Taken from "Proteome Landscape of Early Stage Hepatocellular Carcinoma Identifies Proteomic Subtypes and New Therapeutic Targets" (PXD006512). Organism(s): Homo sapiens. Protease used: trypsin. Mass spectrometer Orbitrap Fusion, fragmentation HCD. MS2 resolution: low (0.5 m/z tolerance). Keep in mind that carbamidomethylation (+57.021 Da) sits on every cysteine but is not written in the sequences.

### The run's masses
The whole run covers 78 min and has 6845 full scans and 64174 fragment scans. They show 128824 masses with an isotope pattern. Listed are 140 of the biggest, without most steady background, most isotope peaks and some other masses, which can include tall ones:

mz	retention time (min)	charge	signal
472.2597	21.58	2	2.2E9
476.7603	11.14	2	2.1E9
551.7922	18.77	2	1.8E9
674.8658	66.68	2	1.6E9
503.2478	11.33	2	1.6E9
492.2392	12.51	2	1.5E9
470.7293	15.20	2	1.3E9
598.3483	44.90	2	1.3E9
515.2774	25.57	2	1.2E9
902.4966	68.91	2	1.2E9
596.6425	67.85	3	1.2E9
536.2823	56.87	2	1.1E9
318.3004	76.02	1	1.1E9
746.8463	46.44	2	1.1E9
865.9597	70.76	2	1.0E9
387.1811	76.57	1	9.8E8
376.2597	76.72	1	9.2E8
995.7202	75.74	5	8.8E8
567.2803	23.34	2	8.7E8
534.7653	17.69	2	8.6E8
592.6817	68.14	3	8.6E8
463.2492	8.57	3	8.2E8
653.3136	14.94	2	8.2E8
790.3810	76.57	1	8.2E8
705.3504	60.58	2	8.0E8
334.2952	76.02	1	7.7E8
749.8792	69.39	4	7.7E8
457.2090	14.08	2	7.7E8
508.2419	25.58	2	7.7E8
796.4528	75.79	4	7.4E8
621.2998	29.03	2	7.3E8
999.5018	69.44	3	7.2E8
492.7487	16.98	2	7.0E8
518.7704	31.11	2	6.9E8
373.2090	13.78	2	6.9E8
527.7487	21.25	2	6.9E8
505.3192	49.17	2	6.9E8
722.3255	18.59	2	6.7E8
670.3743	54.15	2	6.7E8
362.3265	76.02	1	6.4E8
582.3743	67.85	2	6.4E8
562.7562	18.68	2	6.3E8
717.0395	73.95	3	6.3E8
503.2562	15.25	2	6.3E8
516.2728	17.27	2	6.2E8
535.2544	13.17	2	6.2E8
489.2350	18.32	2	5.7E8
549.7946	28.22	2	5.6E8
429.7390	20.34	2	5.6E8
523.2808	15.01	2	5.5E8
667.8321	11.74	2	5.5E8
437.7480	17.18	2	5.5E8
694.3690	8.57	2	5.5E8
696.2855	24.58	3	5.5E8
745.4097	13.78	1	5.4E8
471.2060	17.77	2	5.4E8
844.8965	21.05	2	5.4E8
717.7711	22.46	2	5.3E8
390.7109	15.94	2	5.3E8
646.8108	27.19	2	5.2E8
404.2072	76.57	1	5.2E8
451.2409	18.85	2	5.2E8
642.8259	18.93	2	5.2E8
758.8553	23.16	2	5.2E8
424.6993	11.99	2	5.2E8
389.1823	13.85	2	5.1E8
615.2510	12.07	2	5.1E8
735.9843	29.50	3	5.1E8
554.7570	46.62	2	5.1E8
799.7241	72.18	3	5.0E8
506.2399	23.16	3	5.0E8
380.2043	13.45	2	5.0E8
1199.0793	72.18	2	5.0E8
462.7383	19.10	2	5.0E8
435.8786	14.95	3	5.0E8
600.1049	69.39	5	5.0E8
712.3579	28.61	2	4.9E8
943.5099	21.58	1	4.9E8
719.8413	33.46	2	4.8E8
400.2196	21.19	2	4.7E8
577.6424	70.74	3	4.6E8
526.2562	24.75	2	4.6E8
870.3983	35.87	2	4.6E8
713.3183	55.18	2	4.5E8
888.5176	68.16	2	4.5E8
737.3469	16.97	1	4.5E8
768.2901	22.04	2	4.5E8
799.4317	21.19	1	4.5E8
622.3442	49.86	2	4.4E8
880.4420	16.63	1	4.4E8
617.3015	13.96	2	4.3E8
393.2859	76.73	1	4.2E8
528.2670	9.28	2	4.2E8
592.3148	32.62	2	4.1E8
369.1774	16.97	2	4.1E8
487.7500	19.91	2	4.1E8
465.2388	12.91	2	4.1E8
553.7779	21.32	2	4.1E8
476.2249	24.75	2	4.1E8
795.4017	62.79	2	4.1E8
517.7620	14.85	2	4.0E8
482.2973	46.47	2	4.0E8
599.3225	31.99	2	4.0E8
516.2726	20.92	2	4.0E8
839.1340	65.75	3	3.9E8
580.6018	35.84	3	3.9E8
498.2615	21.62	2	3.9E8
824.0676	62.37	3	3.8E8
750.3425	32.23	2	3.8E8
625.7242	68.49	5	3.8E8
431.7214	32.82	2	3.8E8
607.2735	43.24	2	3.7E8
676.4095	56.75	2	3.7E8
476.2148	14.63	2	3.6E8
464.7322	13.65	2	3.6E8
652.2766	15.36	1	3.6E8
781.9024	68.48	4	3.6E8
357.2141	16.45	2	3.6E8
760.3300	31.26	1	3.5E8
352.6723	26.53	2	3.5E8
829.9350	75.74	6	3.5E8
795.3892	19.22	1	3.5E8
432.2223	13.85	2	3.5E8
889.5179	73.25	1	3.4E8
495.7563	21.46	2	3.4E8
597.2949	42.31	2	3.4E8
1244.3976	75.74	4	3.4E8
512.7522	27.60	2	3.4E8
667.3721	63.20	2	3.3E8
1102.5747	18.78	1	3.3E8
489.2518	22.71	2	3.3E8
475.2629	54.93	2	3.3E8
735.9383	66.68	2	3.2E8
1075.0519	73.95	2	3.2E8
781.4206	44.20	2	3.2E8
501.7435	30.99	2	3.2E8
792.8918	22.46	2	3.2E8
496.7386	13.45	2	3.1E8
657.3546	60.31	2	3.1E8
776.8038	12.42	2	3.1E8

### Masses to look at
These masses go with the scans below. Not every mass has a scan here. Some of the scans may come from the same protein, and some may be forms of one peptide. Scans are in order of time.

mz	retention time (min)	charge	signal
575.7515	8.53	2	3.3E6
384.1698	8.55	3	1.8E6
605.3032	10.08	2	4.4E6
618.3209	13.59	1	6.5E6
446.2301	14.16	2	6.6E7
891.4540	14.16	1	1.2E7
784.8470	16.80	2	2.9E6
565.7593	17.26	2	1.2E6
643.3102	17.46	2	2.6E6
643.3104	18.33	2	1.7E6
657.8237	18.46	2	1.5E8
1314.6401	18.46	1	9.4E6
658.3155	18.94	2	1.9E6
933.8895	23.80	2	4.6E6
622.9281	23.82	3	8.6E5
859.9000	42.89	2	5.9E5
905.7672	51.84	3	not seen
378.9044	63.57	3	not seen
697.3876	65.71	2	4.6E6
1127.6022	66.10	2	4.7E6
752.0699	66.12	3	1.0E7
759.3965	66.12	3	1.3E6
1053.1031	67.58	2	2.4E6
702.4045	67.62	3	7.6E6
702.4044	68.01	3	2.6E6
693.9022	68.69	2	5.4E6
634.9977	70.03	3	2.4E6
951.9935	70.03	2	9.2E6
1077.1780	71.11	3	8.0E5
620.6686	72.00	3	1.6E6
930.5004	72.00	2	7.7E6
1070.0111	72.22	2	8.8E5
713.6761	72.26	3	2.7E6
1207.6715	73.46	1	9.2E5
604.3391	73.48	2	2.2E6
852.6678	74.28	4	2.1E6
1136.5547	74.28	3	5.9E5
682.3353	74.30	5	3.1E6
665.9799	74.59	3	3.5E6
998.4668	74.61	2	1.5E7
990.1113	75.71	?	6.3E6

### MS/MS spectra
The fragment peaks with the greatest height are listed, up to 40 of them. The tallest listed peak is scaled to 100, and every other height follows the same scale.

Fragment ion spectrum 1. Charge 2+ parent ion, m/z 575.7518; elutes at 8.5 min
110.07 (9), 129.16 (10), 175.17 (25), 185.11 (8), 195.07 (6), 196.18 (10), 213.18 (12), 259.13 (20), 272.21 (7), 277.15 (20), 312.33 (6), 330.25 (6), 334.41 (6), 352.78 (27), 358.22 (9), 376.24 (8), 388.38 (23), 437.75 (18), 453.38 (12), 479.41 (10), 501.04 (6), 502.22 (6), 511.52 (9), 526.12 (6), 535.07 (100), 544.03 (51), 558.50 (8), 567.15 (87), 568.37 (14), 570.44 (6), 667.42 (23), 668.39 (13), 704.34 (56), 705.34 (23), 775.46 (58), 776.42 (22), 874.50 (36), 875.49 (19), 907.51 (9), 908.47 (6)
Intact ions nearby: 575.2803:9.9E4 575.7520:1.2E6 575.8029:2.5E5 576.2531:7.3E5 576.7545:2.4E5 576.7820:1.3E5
Peaks accounted for:
110.07,H immonium
175.17,y1
259.13,b2-18
272.21,y2-18
277.15,b2
352.78,y5^2
358.22,b3-18
376.24,b3
388.38,y6^2
437.75,y7^2
453.38,y3
511.52,y8^2
567.15,prec-18^2
704.34,y5
705.34,y5 isotope
775.46,y6
776.42,y6 isotope
874.50,y7
875.49,y7 isotope
Suggested sequence: EM(ox)VAHNYDR
Probability correct: 0.99
Protein: Microsomal triglyceride transfer protein large subunit (MTTP, P55157)

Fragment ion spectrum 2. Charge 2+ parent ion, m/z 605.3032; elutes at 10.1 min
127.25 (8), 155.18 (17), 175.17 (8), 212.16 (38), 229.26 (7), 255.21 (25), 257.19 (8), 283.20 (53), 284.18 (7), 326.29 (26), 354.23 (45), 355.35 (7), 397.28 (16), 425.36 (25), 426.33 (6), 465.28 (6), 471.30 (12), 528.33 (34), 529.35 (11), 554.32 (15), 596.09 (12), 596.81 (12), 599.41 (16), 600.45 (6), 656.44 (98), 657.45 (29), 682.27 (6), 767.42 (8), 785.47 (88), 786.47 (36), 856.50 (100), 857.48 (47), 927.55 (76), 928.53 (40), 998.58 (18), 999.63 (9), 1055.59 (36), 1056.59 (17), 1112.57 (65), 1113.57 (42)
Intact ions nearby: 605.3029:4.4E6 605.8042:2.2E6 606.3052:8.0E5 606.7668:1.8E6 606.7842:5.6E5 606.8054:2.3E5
Peaks accounted for:
127.25,a2
155.18,b2
175.17,y1
212.16,b3
229.26,y2-17
255.21,a4
283.20,b4
326.29,a5
354.23,b5
355.35,b5 isotope
397.28,a6
425.36,b6
426.33,b6 isotope
471.30,y5
528.33,y6
529.35,y6 isotope
554.32,b7
599.41,y7
600.45,y7 isotope
656.44,y8
657.45,y8 isotope
682.27,b9
767.42,y9-18
785.47,y9
786.47,y9 isotope
856.50,y10
857.48,y10 isotope
927.55,y11
928.53,y11 isotope
998.58,y12
999.63,y12 isotope
1055.59,y13
1056.59,y13 isotope
1112.57,y14
1113.57,y14 isotope
Suggested sequence: PGGAAAEGAGPGAAR
Probability correct: 0.99
Protein: Uncharacterized protein C2orf72 (C2orf72, A6NCS6)

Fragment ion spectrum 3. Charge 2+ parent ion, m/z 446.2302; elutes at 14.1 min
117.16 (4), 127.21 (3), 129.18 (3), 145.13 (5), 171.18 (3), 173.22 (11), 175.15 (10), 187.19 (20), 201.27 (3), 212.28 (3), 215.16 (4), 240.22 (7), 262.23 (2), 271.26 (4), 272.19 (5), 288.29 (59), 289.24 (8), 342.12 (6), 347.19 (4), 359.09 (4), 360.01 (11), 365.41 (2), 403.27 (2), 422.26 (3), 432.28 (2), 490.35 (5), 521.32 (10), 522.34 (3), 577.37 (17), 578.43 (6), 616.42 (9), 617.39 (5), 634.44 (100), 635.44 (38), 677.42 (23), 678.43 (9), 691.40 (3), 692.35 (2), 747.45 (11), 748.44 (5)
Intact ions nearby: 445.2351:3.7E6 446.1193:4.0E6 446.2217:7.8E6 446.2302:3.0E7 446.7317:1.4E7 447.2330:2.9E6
Peaks accounted for:
117.16,a2
127.21,b2-18
145.13,b2
175.15,y1
240.22,b3-18
271.26,y2-17
288.29,y2
403.27,y3
490.35,y4
577.37,y5
578.43,y5 isotope
616.42,y6-18
634.44,y6
635.44,y6 isotope
747.45,y7
748.44,y7 isotope
Suggested sequence: GSIGSSDIR
Probability correct: 0.99
Protein: Microsomal triglyceride transfer protein large subunit (MTTP, P55157)

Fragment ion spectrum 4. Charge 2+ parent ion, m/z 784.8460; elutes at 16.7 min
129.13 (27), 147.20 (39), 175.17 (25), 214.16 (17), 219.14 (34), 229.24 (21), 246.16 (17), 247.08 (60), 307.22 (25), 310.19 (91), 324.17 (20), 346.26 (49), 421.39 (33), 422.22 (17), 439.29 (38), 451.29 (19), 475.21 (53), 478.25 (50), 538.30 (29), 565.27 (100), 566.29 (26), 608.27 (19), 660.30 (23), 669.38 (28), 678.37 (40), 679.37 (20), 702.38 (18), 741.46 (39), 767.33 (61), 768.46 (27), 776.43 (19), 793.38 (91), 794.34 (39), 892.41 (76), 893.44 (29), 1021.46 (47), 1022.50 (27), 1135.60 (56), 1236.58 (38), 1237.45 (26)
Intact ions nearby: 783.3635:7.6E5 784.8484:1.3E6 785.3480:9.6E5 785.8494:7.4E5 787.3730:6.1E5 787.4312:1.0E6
Peaks accounted for:
129.13,y1-18
147.20,y1
175.17,b2
214.16,b3-18
307.22,y2
421.39,y3
478.25,y4
565.27,y5
566.29,y5 isotope
660.30,b7-17 or y6-18
669.38,y12^2
678.37,y6
679.37,y6 isotope
741.46,y14^2
793.38,y7
794.34,y7 isotope
892.41,y8
893.44,y8 isotope
1021.46,y9
1022.50,y9 isotope
1135.60,y10
1236.58,y11
1237.45,y11 isotope
Suggested sequence: SSGTTNEVDISGNCK
Probability correct: 0.99
Protein: Microsomal triglyceride transfer protein large subunit (MTTP, P55157)

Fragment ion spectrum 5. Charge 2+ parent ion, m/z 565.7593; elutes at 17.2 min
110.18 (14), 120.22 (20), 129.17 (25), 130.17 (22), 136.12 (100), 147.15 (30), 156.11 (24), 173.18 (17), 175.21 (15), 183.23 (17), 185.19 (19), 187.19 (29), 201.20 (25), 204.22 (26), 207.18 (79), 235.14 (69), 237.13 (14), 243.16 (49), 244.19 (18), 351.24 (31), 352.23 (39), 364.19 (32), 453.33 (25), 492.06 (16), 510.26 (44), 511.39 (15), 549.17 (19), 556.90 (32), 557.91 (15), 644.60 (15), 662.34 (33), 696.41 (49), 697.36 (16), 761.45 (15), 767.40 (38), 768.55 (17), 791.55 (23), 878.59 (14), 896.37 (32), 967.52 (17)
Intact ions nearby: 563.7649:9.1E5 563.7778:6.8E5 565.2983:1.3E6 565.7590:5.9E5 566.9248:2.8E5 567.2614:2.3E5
Peaks accounted for:
110.18,H immonium
156.11,y1
207.18,a2
235.14,b2
243.16,y2
364.19,b3
453.33,y4
510.26,y5
511.39,y5 isotope
556.90,prec-18^2
696.41,y7
697.36,y7 isotope
767.40,y8
768.55,y8 isotope
896.37,y9
967.52,y10
Suggested sequence: YAEAGEGPISH
Probability correct: 0.99
Protein: Microsomal triglyceride transfer protein large subunit (MTTP, P55157)

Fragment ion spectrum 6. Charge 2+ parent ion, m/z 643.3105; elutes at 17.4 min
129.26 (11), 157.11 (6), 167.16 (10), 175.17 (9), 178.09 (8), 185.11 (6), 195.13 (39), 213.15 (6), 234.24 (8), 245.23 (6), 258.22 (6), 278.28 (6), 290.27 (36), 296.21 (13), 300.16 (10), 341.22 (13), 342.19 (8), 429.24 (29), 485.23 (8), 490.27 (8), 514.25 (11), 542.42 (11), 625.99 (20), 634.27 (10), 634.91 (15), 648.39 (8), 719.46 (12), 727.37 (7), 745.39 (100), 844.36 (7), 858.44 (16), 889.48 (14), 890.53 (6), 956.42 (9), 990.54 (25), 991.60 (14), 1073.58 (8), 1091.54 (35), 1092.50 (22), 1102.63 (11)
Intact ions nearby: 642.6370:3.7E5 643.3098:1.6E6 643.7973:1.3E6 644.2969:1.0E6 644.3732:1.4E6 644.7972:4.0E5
Peaks accounted for:
157.11,y1-18
167.16,a2
175.17,y1
178.09,b2-17
195.13,b2
278.28,b3-18
290.27,y2
296.21,b3
634.27,prec-18^2
719.46,y6
889.48,y8
890.53,y8 isotope
990.54,y9
991.60,y9 isotope
1073.58,y10-18
1091.54,y10
1092.50,y10 isotope
Suggested sequence: GHTTGLSLNN(deam)DR
Probability correct: 0.95
Protein: Microsomal triglyceride transfer protein large subunit (MTTP, P55157)

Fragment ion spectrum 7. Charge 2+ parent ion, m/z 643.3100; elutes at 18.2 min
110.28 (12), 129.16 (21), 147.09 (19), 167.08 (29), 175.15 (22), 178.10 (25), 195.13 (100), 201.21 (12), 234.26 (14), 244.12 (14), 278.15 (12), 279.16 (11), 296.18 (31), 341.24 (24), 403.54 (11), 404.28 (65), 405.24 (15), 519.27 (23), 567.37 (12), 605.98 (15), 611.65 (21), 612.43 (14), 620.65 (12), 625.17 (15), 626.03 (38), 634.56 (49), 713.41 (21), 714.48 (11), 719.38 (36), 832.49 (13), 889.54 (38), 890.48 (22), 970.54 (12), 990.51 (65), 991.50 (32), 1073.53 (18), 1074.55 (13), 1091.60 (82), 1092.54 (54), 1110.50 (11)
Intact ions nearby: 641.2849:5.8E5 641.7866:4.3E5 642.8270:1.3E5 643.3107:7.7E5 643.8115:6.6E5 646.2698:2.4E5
Same precursor as scan 6. A modification may sit on another residue here, which would move the fragments between the two sites. Shared peaks include that scan's b2, b3, y1, y6, y8, y9 and y10.
Peaks accounted for:
110.28,H immonium
167.08,a2
175.15,y1
178.10,b2-17
195.13,b2
278.15,b3-18
296.18,b3
404.28,y3
405.24,y3 isotope
519.27,y4
567.37,b6
605.98,y11-18^2
634.56,prec-18^2
719.38,y6
832.49,y7
889.54,y8
890.48,y8 isotope
990.51,y9
991.50,y9 isotope
1073.53,y10-18
1091.60,y10
1092.54,y10 isotope
Suggested sequence: GHTTGLSLN(deam)NDR
Probability correct: 0.95
Protein: Microsomal triglyceride transfer protein large subunit (MTTP, P55157)

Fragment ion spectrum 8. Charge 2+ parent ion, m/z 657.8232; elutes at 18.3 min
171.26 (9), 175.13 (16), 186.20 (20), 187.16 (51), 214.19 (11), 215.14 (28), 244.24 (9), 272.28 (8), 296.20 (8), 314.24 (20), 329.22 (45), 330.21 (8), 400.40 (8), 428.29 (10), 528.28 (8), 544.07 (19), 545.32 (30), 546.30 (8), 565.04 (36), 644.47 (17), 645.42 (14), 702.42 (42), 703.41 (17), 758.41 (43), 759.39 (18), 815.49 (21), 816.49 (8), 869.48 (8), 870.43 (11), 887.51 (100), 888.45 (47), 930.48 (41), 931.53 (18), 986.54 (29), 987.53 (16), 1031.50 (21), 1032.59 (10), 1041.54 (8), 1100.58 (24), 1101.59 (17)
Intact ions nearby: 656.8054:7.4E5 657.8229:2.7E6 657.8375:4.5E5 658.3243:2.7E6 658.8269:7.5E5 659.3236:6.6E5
Peaks accounted for:
175.13,y1
187.16,a2
215.14,b2
329.22,b3
428.29,b4
528.28,y4-17
545.32,y4
546.30,y4 isotope
644.47,y5
758.41,y6
759.39,y6 isotope
869.48,y7-18
870.43,y7-17
887.51,y7
888.45,y7 isotope
986.54,y8
987.53,y8 isotope
1100.58,y9
1101.59,y9 isotope
Suggested sequence: DVNVENVNQQR
Probability correct: 0.99
Protein: Microsomal triglyceride transfer protein large subunit (MTTP, P55157)

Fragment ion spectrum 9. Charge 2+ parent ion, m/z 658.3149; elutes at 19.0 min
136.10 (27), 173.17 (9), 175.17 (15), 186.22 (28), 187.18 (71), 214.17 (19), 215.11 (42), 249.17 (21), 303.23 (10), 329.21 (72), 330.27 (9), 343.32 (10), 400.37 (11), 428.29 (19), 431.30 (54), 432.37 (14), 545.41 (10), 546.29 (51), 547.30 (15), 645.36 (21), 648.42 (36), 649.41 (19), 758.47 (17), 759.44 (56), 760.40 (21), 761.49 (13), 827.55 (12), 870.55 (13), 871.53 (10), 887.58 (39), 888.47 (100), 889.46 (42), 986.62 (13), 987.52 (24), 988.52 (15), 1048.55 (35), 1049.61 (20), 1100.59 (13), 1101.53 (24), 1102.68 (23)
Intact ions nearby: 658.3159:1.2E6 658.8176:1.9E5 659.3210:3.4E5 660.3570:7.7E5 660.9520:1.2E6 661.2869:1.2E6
Compared with scan 8, the neutral mass is about 0.98 Da heavier. The peaks in common include scan 8's b2, b3, b4 and y1.
Peaks accounted for:
175.17,y1
187.18,a2
215.11,b2
303.23,y2
329.21,b3
428.29,b4
431.30,y3
432.37,y3 isotope
546.29,y4
547.30,y4 isotope
645.36,y5
759.44,y6
760.40,y6 isotope
870.55,y7-18
871.53,y7-18 isotope
888.47,y7
889.46,y7 isotope
987.52,y8
988.52,y8 isotope
1101.53,y9
Suggested sequence: DVNVENVN(deam)QQR
Probability correct: 0.85
Alternative assignments: DVNVENVNQ(deam)QR (0.10)
The site of the modification is ambiguous.
Protein: Microsomal triglyceride transfer protein large subunit (MTTP, P55157)

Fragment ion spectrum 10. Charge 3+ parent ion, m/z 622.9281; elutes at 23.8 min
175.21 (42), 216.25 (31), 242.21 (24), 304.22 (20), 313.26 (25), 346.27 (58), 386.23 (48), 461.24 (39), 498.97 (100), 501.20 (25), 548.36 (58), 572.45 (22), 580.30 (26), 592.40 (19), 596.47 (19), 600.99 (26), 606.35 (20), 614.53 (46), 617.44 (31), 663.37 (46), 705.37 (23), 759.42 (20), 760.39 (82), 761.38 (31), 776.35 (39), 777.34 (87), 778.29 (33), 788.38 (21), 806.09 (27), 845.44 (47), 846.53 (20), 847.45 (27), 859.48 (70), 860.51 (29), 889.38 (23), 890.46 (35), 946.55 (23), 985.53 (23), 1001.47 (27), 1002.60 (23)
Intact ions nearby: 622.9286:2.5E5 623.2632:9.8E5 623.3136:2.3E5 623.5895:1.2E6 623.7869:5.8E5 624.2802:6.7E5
Peaks accounted for:
175.21,y1
346.27,y3
461.24,y4
548.36,y5
705.37,b7 or y12^2
759.42,y7-17
776.35,y7
788.38,y14-18^2
889.38,y8
985.53,y9-17
Suggested sequence: GDTPSSCCIINNSN(deam)GNR
Probability correct: 0.95
Protein: Ketohexokinase (KHK, P50053)

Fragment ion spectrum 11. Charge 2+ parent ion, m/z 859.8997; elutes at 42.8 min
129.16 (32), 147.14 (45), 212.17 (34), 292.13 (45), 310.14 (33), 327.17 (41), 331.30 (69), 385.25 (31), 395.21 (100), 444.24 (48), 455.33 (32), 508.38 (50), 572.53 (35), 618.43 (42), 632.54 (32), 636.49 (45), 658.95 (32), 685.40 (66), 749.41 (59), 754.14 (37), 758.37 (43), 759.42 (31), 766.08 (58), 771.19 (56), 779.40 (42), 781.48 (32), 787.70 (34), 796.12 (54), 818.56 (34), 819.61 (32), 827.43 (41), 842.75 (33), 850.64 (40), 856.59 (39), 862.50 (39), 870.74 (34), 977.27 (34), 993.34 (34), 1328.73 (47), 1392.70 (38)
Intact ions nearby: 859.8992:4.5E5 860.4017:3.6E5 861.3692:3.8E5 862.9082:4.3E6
Peaks accounted for:
129.16,y1-18
147.14,y1
212.17,b2
310.14,b3-17
327.17,b3
395.21,y3
508.38,y4
636.49,y5
749.41,y6
850.64,prec-18^2
862.50,y7
1392.70,y12
Suggested sequence: NPDGDDDQLIQITM(ox)K
Probability correct: 0.99
Protein: Microsomal triglyceride transfer protein large subunit (MTTP, P55157)

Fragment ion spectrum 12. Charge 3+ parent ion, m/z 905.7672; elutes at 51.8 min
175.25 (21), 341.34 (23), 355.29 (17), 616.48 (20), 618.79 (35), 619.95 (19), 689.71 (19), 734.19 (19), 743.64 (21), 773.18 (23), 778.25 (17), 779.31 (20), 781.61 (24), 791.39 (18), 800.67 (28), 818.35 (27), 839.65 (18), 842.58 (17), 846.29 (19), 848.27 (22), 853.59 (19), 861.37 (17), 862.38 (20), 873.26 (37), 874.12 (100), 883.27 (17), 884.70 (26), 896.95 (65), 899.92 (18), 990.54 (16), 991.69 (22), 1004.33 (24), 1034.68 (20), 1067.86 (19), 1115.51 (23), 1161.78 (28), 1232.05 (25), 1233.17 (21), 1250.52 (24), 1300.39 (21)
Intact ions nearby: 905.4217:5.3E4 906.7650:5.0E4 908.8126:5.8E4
Peaks accounted for: none
Suggested sequence: not identified

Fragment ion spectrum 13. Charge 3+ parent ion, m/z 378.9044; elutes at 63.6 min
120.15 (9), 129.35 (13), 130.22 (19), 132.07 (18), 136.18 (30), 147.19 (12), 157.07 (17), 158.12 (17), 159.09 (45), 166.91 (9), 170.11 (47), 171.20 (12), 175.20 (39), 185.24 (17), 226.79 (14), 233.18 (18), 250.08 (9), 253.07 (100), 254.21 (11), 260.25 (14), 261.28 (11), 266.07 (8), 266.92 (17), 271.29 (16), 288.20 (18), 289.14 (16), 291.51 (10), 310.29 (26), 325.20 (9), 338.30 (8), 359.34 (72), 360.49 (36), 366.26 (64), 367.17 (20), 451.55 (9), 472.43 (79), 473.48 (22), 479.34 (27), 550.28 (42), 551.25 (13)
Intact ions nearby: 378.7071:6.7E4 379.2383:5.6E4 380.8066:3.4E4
Peaks accounted for:
158.12,y1-17
175.20,y1
253.07,b2
271.29,y2-17
288.20,y2
359.34,y3
366.26,b3
367.17,b3 isotope
472.43,y4
473.48,y4 isotope
479.34,b4
550.28,b5
551.25,b5 isotope
Suggested sequence: DHILAILALR
Probability correct: 0.99
Protein: Exocyst complex component 3-like protein 4 (EXOC3L4, Q17RC7)

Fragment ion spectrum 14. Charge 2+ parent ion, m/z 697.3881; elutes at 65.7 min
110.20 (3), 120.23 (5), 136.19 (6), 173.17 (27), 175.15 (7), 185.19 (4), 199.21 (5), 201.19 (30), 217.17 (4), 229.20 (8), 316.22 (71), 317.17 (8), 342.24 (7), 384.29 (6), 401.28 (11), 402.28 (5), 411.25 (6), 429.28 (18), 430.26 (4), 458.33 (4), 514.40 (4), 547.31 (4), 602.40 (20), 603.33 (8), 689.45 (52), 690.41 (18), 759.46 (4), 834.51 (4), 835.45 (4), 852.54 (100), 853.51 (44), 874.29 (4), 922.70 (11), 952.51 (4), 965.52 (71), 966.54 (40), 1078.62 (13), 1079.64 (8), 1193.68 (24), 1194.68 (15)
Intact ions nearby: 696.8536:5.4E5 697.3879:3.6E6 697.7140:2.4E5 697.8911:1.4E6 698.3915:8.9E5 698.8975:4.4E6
Peaks accounted for:
136.19,Y immonium
173.17,a2
175.15,y1
201.19,b2
316.22,b3
384.29,y3-17
401.28,y3
411.25,b4-18
429.28,b4
430.26,b4 isotope
458.33,y4
514.40,a5
602.40,y6
603.33,y6 isotope
689.45,y7
690.41,y7 isotope
834.51,y8-18
852.54,y8
853.51,y8 isotope
965.52,y9
966.54,y9 isotope
1078.62,y10
1079.64,y10 isotope
1193.68,y11
1194.68,y11 isotope
Suggested sequence: SLDILYSGSGILR
Probability correct: 0.99
Protein: Microsomal triglyceride transfer protein large subunit (MTTP, P55157)

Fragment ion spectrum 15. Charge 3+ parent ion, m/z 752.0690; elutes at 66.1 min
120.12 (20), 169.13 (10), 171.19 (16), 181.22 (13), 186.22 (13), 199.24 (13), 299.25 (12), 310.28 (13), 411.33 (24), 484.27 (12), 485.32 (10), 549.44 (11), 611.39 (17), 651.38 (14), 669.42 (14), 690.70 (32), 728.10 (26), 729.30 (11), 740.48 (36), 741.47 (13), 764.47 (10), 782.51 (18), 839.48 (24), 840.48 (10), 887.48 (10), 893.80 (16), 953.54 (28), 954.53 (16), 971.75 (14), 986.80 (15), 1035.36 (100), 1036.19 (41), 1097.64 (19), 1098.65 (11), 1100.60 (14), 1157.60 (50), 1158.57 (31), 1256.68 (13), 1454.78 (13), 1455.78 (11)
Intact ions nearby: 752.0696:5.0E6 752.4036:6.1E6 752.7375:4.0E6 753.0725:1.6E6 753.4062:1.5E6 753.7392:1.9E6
Peaks accounted for:
120.12,F immonium
171.19,b2
299.25,b3
310.28,y2
411.33,y3
549.44,b11^2
611.39,y5
651.38,b13^2
669.42,b7-18
728.10,y13^2
740.48,y6
741.47,y6 isotope
782.51,b8-18
839.48,y7
840.48,y7 isotope
953.54,y8
954.53,y8 isotope
1097.64,b11
1098.65,b11 isotope
1100.60,y9
1157.60,y10
1158.57,y10 isotope
1256.68,y11
1454.78,y13
1455.78,y13 isotope
Suggested sequence: LGQSVTTIPTVGFNVETVTYK
Probability correct: 0.99
Protein: ADP-ribosylation factor 6 (ARF6, P62330)

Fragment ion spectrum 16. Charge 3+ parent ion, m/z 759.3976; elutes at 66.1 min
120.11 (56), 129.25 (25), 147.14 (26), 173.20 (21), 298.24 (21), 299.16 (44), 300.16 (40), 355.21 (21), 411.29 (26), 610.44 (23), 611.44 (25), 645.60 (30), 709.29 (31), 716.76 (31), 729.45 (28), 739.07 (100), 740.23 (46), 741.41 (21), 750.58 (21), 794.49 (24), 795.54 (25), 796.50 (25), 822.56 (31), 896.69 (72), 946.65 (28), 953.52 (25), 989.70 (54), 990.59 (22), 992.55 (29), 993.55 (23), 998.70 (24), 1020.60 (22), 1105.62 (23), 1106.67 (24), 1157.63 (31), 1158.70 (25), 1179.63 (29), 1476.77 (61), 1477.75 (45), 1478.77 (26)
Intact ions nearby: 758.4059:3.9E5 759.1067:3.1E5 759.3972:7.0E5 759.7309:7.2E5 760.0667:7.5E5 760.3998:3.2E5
Peaks accounted for: none
Suggested sequence: no peptide assigned

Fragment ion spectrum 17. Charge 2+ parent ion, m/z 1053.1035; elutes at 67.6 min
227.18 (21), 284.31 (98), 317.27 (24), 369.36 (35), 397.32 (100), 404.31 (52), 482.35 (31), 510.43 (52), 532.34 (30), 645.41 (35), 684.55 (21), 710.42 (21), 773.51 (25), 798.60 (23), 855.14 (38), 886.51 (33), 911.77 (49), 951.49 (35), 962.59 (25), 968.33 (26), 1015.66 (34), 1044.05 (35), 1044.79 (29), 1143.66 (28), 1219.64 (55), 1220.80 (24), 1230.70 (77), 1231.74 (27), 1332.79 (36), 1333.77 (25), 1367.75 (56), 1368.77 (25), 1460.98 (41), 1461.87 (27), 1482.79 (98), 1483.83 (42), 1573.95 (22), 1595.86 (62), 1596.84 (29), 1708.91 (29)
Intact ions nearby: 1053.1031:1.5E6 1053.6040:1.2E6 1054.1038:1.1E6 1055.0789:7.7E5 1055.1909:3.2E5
Peaks accounted for:
284.31,b3
317.27,y3
369.36,a4
397.32,b4
404.31,y4
510.43,b5
532.34,y5
645.41,y6
684.55,y12^2
710.42,a7
773.51,y7
798.60,y14^2
855.14,y15^2
886.51,y8
911.77,y16^2
962.59,b9
968.33,y17^2
1015.66,y9
1044.05,prec-18^2
1143.66,y10
1219.64,b11
1220.80,b11 isotope
1230.70,y11
1231.74,y11 isotope
1332.79,b12
1333.77,b12 isotope
1367.75,y12
1368.77,y12 isotope
1460.98,b13
1461.87,b13 isotope
1482.79,y13
1483.83,y13 isotope
1573.95,b14
1595.86,y14
1596.84,y14 isotope
1708.91,y15
Suggested sequence: GLILLIDHSQELQLQSGLK
Probability correct: 0.99
Protein: Microsomal triglyceride transfer protein large subunit (MTTP, P55157)

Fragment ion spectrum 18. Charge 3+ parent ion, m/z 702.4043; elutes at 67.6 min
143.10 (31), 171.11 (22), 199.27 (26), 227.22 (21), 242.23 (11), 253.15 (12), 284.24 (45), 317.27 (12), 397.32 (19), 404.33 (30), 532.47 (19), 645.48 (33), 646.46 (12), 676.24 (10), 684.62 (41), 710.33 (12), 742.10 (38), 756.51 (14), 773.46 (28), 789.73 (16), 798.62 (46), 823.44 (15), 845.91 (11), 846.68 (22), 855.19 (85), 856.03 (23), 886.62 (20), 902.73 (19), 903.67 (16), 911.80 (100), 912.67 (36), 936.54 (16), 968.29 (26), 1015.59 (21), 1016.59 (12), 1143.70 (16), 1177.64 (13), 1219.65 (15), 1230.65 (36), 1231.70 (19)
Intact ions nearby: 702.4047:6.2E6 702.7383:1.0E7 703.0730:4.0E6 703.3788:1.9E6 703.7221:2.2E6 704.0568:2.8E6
The same neutral mass as scan 17, at another charge and at about the same time. Recurring here: that scan's y9, y10, y11, y12^2, y14^2, y15^2, y16^2 and y17^2.
Peaks accounted for:
143.10,a2
171.11,b2
199.27,b4^2
242.23,y2-18
284.24,b3
317.27,y3
397.32,b4
404.33,y4
532.47,y5
645.48,y6
646.46,y6 isotope
684.62,y12^2
742.10,y13^2
756.51,y7-17
773.46,y7
798.62,y14^2
855.19,y15^2
886.62,y8
902.73,y16-18^2
911.80,y16^2
968.29,y17^2
1015.59,y9
1016.59,y9 isotope
1143.70,y10
1219.65,b11
1230.65,y11
1231.70,y11 isotope
Suggested sequence: GLILLIDHSQELQLQSGLK
Probability correct: 0.99
Protein: Microsomal triglyceride transfer protein large subunit (MTTP, P55157)

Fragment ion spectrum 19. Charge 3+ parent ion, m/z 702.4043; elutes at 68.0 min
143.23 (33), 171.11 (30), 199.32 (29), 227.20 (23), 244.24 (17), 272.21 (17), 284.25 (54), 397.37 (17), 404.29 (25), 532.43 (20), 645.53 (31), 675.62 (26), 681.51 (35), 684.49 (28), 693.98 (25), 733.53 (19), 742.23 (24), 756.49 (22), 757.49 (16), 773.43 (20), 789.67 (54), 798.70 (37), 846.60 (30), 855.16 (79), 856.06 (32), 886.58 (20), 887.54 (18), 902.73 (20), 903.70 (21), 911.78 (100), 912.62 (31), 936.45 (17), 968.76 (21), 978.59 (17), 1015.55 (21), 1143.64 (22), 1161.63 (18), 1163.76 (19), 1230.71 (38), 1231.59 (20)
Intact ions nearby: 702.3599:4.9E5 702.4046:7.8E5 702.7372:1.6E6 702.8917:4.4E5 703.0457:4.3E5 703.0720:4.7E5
The same precursor as scan 18 and at about the same time. The peaks in common include that scan's y9, y10, y11, y12^2, y13^2, y14^2, y15^2 and y16^2.
Peaks accounted for:
143.23,a2
171.11,b2
199.32,b4^2
284.25,b3
397.37,b4
404.29,y4
532.43,y5
645.53,y6
675.62,y12-18^2
684.49,y12^2
742.23,y13^2
756.49,y7-17
773.43,y7
798.70,y14^2
855.16,y15^2
886.58,y8
902.73,y16-18^2
911.78,y16^2
1015.55,y9
1143.64,y10
1230.71,y11
1231.59,y11 isotope
Suggested sequence: GLILLIDHSQELQLQSGLK
Probability correct: 0.99
Protein: Microsomal triglyceride transfer protein large subunit (MTTP, P55157)

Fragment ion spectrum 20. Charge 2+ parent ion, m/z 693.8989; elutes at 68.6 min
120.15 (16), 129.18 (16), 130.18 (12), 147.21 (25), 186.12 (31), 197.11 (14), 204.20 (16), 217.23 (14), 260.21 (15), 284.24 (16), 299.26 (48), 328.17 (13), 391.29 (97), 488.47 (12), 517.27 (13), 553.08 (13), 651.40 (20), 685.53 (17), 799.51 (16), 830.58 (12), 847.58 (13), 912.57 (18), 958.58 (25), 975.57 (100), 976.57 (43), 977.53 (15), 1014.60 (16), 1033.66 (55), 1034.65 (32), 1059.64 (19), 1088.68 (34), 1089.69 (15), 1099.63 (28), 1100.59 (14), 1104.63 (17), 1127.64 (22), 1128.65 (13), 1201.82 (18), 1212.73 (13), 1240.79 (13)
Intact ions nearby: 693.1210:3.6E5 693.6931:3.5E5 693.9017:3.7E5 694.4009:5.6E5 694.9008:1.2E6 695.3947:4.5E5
Peaks accounted for:
129.18,y1-18
147.21,y1
186.12,b2
260.21,y2
299.26,b3
488.47,y9^2
830.58,b8
958.58,y9-17
975.57,y9
976.57,y9 isotope
1014.60,b10
1088.68,y10
1089.69,y10 isotope
1099.63,a11
1127.64,b11
1128.65,b11 isotope
1201.82,y11
1212.73,a12
1240.79,b12
Suggested sequence: NALLPEGIPSLLK + a sodium ion in place of a proton (+21.982 Da) (site open)
Probability correct: 0.90
Protein: Microsomal triglyceride transfer protein large subunit (MTTP, P55157)

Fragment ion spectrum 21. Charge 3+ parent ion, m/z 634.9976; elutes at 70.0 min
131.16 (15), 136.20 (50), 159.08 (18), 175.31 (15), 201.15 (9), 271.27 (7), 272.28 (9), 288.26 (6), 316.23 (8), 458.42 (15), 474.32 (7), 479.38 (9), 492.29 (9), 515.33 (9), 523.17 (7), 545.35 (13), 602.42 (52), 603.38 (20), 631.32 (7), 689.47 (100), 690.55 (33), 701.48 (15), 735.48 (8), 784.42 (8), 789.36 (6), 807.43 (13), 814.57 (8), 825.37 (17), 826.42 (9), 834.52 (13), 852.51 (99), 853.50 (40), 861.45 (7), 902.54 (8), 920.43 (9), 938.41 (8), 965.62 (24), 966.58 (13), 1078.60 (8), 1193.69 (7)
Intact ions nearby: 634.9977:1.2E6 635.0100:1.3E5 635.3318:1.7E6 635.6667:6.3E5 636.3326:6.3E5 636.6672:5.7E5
Against scan 14, the neutral mass is about 509.21 Da heavier. Recurring here: scan 14's y1, y4, y6, y7, y8, y9, y10 and y11. Moved by the same mass: scan 14's b3 to 825.37 (b8 here), b4 to 938.41 (b9 here).
Peaks accounted for:
131.16,a2
136.20,Y immonium
159.08,b2
175.31,y1
201.15,y3^2
271.27,y2-17
288.26,y2
458.42,y4
474.32,y9-18^2
492.29,b5-18
545.35,y5
602.42,y6
603.38,y6 isotope
689.47,y7
690.55,y7 isotope
807.43,b8-18
825.37,b8
826.42,b8 isotope
834.52,y8-18
852.51,y8
853.50,y8 isotope
920.43,b9-18
938.41,b9
965.62,y9
966.58,y9 isotope
1078.60,y10
1193.69,y11
Suggested sequence: SASTYSLDILYSGSGILR
Probability correct: 0.99
Protein: Microsomal triglyceride transfer protein large subunit (MTTP, P55157)

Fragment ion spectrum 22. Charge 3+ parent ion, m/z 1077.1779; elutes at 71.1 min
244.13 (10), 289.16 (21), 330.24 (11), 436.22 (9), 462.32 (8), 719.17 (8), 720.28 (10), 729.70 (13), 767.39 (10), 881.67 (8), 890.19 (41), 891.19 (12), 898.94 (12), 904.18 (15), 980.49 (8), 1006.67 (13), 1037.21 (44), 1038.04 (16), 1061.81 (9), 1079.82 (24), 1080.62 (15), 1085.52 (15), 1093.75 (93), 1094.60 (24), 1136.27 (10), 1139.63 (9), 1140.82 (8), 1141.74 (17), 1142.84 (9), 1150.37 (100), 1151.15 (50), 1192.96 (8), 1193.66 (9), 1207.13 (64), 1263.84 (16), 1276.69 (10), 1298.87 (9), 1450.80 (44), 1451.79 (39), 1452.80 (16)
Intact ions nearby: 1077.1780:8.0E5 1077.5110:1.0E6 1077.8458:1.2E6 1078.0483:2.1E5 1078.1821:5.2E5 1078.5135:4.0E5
Peaks accounted for:
289.16,b2
436.22,b3
462.32,y5
729.70,b19^3
767.39,b20^3
1037.21,b18^2
1093.75,b19^2
1139.63,y12-18 or y22-18^2
1150.37,b20^2
1298.87,b23^2
Suggested sequence: CQFGLAQECLHHAQDYGGLLLLATASGNAN
Probability correct: 0.75
Protein: Coatomer subunit beta' (COPB2, P35606), if the peptide is right

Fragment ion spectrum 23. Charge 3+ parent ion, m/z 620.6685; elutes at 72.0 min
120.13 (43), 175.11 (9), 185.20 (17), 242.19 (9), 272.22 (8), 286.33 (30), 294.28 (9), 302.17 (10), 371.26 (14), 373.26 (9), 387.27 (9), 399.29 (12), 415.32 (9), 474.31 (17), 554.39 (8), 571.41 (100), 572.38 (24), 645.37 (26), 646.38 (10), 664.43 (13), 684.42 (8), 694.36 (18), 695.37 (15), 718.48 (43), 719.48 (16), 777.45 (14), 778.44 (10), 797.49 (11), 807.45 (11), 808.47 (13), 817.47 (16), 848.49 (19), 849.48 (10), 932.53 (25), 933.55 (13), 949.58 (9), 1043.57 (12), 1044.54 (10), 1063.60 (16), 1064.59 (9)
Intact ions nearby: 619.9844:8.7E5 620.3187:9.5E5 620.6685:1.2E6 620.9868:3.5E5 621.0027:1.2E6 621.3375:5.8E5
Peaks accounted for:
120.13,F immonium
175.11,y1
185.20,a2
242.19,a3
286.33,y5^2
371.26,a4
373.26,y3
399.29,b4
474.31,y4
554.39,y5-17
571.41,y5
572.38,y5 isotope
645.37,b12^2
684.42,b7
718.48,y6
719.48,y6 isotope
797.49,b8
817.47,y7
932.53,y8
933.55,y8 isotope
1043.57,b10
1044.54,b10 isotope
1063.60,y9
1064.59,y9 isotope
Suggested sequence: VIGEPTSLMDVFPTVVR
Probability correct: 0.99
Protein: Arylsulfatase L (ARSL, P51690)

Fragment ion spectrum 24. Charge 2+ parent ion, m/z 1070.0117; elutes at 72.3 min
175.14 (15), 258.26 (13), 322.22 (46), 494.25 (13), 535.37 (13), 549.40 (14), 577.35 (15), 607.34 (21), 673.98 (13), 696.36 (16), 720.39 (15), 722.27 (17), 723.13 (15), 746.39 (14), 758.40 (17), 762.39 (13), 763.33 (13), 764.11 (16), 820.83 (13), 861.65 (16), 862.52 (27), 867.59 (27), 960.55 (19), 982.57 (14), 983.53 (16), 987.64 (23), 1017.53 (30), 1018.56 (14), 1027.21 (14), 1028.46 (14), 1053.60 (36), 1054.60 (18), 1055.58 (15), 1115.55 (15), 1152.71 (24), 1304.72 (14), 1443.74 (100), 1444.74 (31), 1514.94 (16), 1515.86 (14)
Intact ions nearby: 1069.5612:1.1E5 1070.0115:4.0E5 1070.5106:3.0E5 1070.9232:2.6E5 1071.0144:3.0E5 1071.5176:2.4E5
Peaks accounted for:
175.14,y1
322.22,y2 or a3
494.25,b5
607.34,y5
673.98,y12^2
696.36,b7
720.39,y6
867.59,y7
982.57,y8
1053.60,y9
1054.60,y9 isotope
1152.71,y10
1443.74,y13
1444.74,y13 isotope
1514.94,y14
1515.86,y14 isotope
Suggested sequence: AFMGSMAPGHVADFLVADFR
Probability correct: 0.99
Protein: Ketohexokinase (KHK, P50053)

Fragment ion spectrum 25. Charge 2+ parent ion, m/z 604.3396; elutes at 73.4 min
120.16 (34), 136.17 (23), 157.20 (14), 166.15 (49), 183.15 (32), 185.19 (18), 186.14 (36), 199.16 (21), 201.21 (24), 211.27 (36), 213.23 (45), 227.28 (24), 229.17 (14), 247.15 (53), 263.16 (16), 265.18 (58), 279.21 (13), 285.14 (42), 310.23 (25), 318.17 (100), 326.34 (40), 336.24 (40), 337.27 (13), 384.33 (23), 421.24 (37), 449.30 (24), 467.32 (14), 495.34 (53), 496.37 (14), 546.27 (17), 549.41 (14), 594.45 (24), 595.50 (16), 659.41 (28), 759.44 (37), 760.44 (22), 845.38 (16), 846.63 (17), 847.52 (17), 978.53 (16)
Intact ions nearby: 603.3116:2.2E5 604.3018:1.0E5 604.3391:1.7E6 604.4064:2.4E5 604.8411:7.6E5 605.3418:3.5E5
Peaks accounted for:
120.16,F immonium
166.15,y1
247.15,b2-18 or y2-18
265.18,y2 or b2
318.17,b3-18
336.24,b3
449.30,b4
546.27,b5
549.41,y5
659.41,b6
759.44,y7
760.44,y7 isotope
Suggested sequence: YTAIPIVGQVF
Probability correct: 0.99
Protein: Microsomal triglyceride transfer protein large subunit (MTTP, P55157)

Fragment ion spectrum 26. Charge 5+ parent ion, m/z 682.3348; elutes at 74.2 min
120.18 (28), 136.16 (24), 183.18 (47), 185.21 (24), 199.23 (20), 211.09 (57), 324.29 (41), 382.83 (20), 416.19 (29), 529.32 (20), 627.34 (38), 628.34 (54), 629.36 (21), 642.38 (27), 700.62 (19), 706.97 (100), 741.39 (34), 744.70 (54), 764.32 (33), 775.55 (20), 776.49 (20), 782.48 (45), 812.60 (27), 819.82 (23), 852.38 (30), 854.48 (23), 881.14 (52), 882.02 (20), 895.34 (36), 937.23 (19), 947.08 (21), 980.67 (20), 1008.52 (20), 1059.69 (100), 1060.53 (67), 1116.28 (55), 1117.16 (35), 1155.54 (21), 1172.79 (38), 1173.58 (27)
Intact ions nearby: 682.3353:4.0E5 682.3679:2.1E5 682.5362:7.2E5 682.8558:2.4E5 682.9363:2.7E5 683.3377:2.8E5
Peaks accounted for:
120.18,F immonium
136.16,Y immonium
185.21,a2
382.83,y5^2
627.34,y4
628.34,b6
629.36,b6 isotope
706.97,y17^3
741.39,b7
744.70,y18^3
764.32,y5
782.48,y19^3
812.60,y12^2
819.82,y20^3
852.38,y21^3
854.48,b8
881.14,y13^2
895.34,y6
980.67,y15^2
1008.52,y7
1059.69,y17^2
1116.28,y18^2
1155.54,y8
1172.79,y19^2
Suggested sequence: VIDGQDLLPLLLGTAQHSDHEFLMHYCER
Probability correct: 0.99
Protein: Arylsulfatase L (ARSL, P51690)

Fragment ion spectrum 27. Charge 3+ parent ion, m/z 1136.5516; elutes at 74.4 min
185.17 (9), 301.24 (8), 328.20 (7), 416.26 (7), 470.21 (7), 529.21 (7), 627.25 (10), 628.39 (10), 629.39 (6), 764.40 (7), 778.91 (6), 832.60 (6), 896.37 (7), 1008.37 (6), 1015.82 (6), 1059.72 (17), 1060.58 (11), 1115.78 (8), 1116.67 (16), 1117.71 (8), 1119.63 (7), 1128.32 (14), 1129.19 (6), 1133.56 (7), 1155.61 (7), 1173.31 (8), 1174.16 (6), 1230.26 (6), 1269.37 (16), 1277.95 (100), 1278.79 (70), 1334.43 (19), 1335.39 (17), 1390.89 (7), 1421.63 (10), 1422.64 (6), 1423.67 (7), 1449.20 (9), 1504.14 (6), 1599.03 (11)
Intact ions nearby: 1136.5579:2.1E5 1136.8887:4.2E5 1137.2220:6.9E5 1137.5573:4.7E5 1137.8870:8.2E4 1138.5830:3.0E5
The same neutral mass as scan 26, at another charge and at about the same time. The peaks in common include that scan's b6, y4, y5, y7, y8, y17^2 and y18^2.
Peaks accounted for:
185.17,a2
328.20,b3
627.25,y4
628.39,b6
764.40,y5
1008.37,y7
1059.72,y17^2
1115.78,y18^2
1155.61,y8
1277.95,y21^2
1334.43,y22^2
1390.89,y23^2
1421.63,y10
1422.64,y10 isotope
1449.20,b14
Suggested sequence: VIDGQDLLPLLLGTAQHSDHEFLMHYCER
Probability correct: 0.90
Protein: Arylsulfatase L (ARSL, P51690)

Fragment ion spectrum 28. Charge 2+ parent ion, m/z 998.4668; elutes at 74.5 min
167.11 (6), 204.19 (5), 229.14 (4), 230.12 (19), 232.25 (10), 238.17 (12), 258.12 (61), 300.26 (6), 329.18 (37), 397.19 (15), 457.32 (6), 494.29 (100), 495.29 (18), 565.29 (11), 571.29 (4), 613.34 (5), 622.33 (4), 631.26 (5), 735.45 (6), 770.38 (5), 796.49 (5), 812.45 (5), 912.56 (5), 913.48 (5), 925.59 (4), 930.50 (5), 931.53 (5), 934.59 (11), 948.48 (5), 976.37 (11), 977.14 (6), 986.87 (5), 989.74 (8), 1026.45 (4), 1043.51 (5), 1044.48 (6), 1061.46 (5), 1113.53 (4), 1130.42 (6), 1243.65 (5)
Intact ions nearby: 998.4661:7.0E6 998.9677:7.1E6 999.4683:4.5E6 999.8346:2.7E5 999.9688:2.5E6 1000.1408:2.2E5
Peaks accounted for:
229.14,b3
300.26,b4
397.19,y3
494.29,y4
495.29,y4 isotope
565.29,y5
571.29,b7-17
622.33,y6
735.45,y7
930.50,b10-18
931.53,b10-17
948.48,b10
989.74,prec-18^2
1043.51,b11-18
1044.48,b11-17
1061.46,b11
1130.42,b12-18
1243.65,b13-18
Suggested sequence: GGNASNSCTVLSLLGAPCAF
Probability correct: 0.90
Protein: Ketohexokinase (KHK, P50053)

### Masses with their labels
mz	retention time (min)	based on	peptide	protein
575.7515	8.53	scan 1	EM(ox)VAHNYDR	MTTP
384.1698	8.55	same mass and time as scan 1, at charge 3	EM(ox)VAHNYDR	MTTP
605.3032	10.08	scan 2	PGGAAAEGAGPGAAR	C2orf72
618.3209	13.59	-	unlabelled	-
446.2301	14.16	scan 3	GSIGSSDIR	MTTP
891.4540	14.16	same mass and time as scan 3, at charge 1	GSIGSSDIR	MTTP
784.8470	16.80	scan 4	SSGTTNEVDISGNCK	MTTP
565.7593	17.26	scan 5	YAEAGEGPISH	MTTP
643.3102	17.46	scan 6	GHTTGLSLNN(deam)DR	MTTP
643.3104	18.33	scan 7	GHTTGLSLN(deam)NDR	MTTP
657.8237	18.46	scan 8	DVNVENVNQQR	MTTP
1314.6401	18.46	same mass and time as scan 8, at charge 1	DVNVENVNQQR	MTTP
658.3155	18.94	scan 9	DVNVENVN(deam)QQR (site uncertain)	MTTP
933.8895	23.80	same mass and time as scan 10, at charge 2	GDTPSSCCIINNSN(deam)GNR	KHK
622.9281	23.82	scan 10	GDTPSSCCIINNSN(deam)GNR	KHK
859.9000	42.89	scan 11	NPDGDDDQLIQITM(ox)K	MTTP
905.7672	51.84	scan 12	unlabelled	-
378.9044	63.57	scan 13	DHILAILALR	EXOC3L4
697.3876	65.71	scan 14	SLDILYSGSGILR	MTTP
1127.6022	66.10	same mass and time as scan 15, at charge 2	LGQSVTTIPTVGFNVETVTYK	ARF6
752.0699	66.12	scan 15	LGQSVTTIPTVGFNVETVTYK	ARF6
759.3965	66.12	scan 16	unlabelled	-
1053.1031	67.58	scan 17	GLILLIDHSQELQLQSGLK	MTTP
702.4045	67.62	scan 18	GLILLIDHSQELQLQSGLK	MTTP
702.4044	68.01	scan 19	GLILLIDHSQELQLQSGLK	MTTP
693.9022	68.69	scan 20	NALLPEGIPSLLK + a sodium ion in place of a proton (+21.982 Da) (site open)	MTTP
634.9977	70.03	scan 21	SASTYSLDILYSGSGILR	MTTP
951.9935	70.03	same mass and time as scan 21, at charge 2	SASTYSLDILYSGSGILR	MTTP
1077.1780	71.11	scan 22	CQFGLAQECLHHAQDYGGLLLLATASGNAN (uncertain)	COPB2, if the peptide is right
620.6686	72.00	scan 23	VIGEPTSLMDVFPTVVR	ARSL
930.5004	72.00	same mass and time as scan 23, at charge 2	VIGEPTSLMDVFPTVVR	ARSL
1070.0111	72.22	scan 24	AFMGSMAPGHVADFLVADFR	KHK
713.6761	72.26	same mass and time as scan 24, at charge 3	AFMGSMAPGHVADFLVADFR	KHK
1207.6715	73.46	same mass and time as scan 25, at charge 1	YTAIPIVGQVF	MTTP
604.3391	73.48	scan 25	YTAIPIVGQVF	MTTP
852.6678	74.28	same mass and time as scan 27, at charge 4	VIDGQDLLPLLLGTAQHSDHEFLMHYCER	ARSL
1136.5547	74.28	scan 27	VIDGQDLLPLLLGTAQHSDHEFLMHYCER	ARSL
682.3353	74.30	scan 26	VIDGQDLLPLLLGTAQHSDHEFLMHYCER	ARSL
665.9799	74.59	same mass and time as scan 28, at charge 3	GGNASNSCTVLSLLGAPCAF	KHK
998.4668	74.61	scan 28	GGNASNSCTVLSLLGAPCAF	KHK
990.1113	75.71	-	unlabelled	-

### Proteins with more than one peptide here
- Scans 1, 3, 4, 5, 6, 7, 8, 9, 11, 14, 17, 18, 19, 20, 21 and 25: 12 peptides of Microsomal triglyceride transfer protein large subunit (MTTP, P55157). These scans cover residues 21-32, 71-96, 161-175, 284-294, 417-425, 479-502, 599-607, 627-644 and 730-748 of its 894 residues.
- Scans 10, 24 and 28: 3 peptides of Ketohexokinase (KHK, P50053). These scans cover residues 40-77 and 92-108 of its 298 residues.
- Scans 23, 26 and 27: 2 peptides of Arylsulfatase L (ARSL, P51690). These scans cover residues 404-420 and 431-459 of its 589 residues.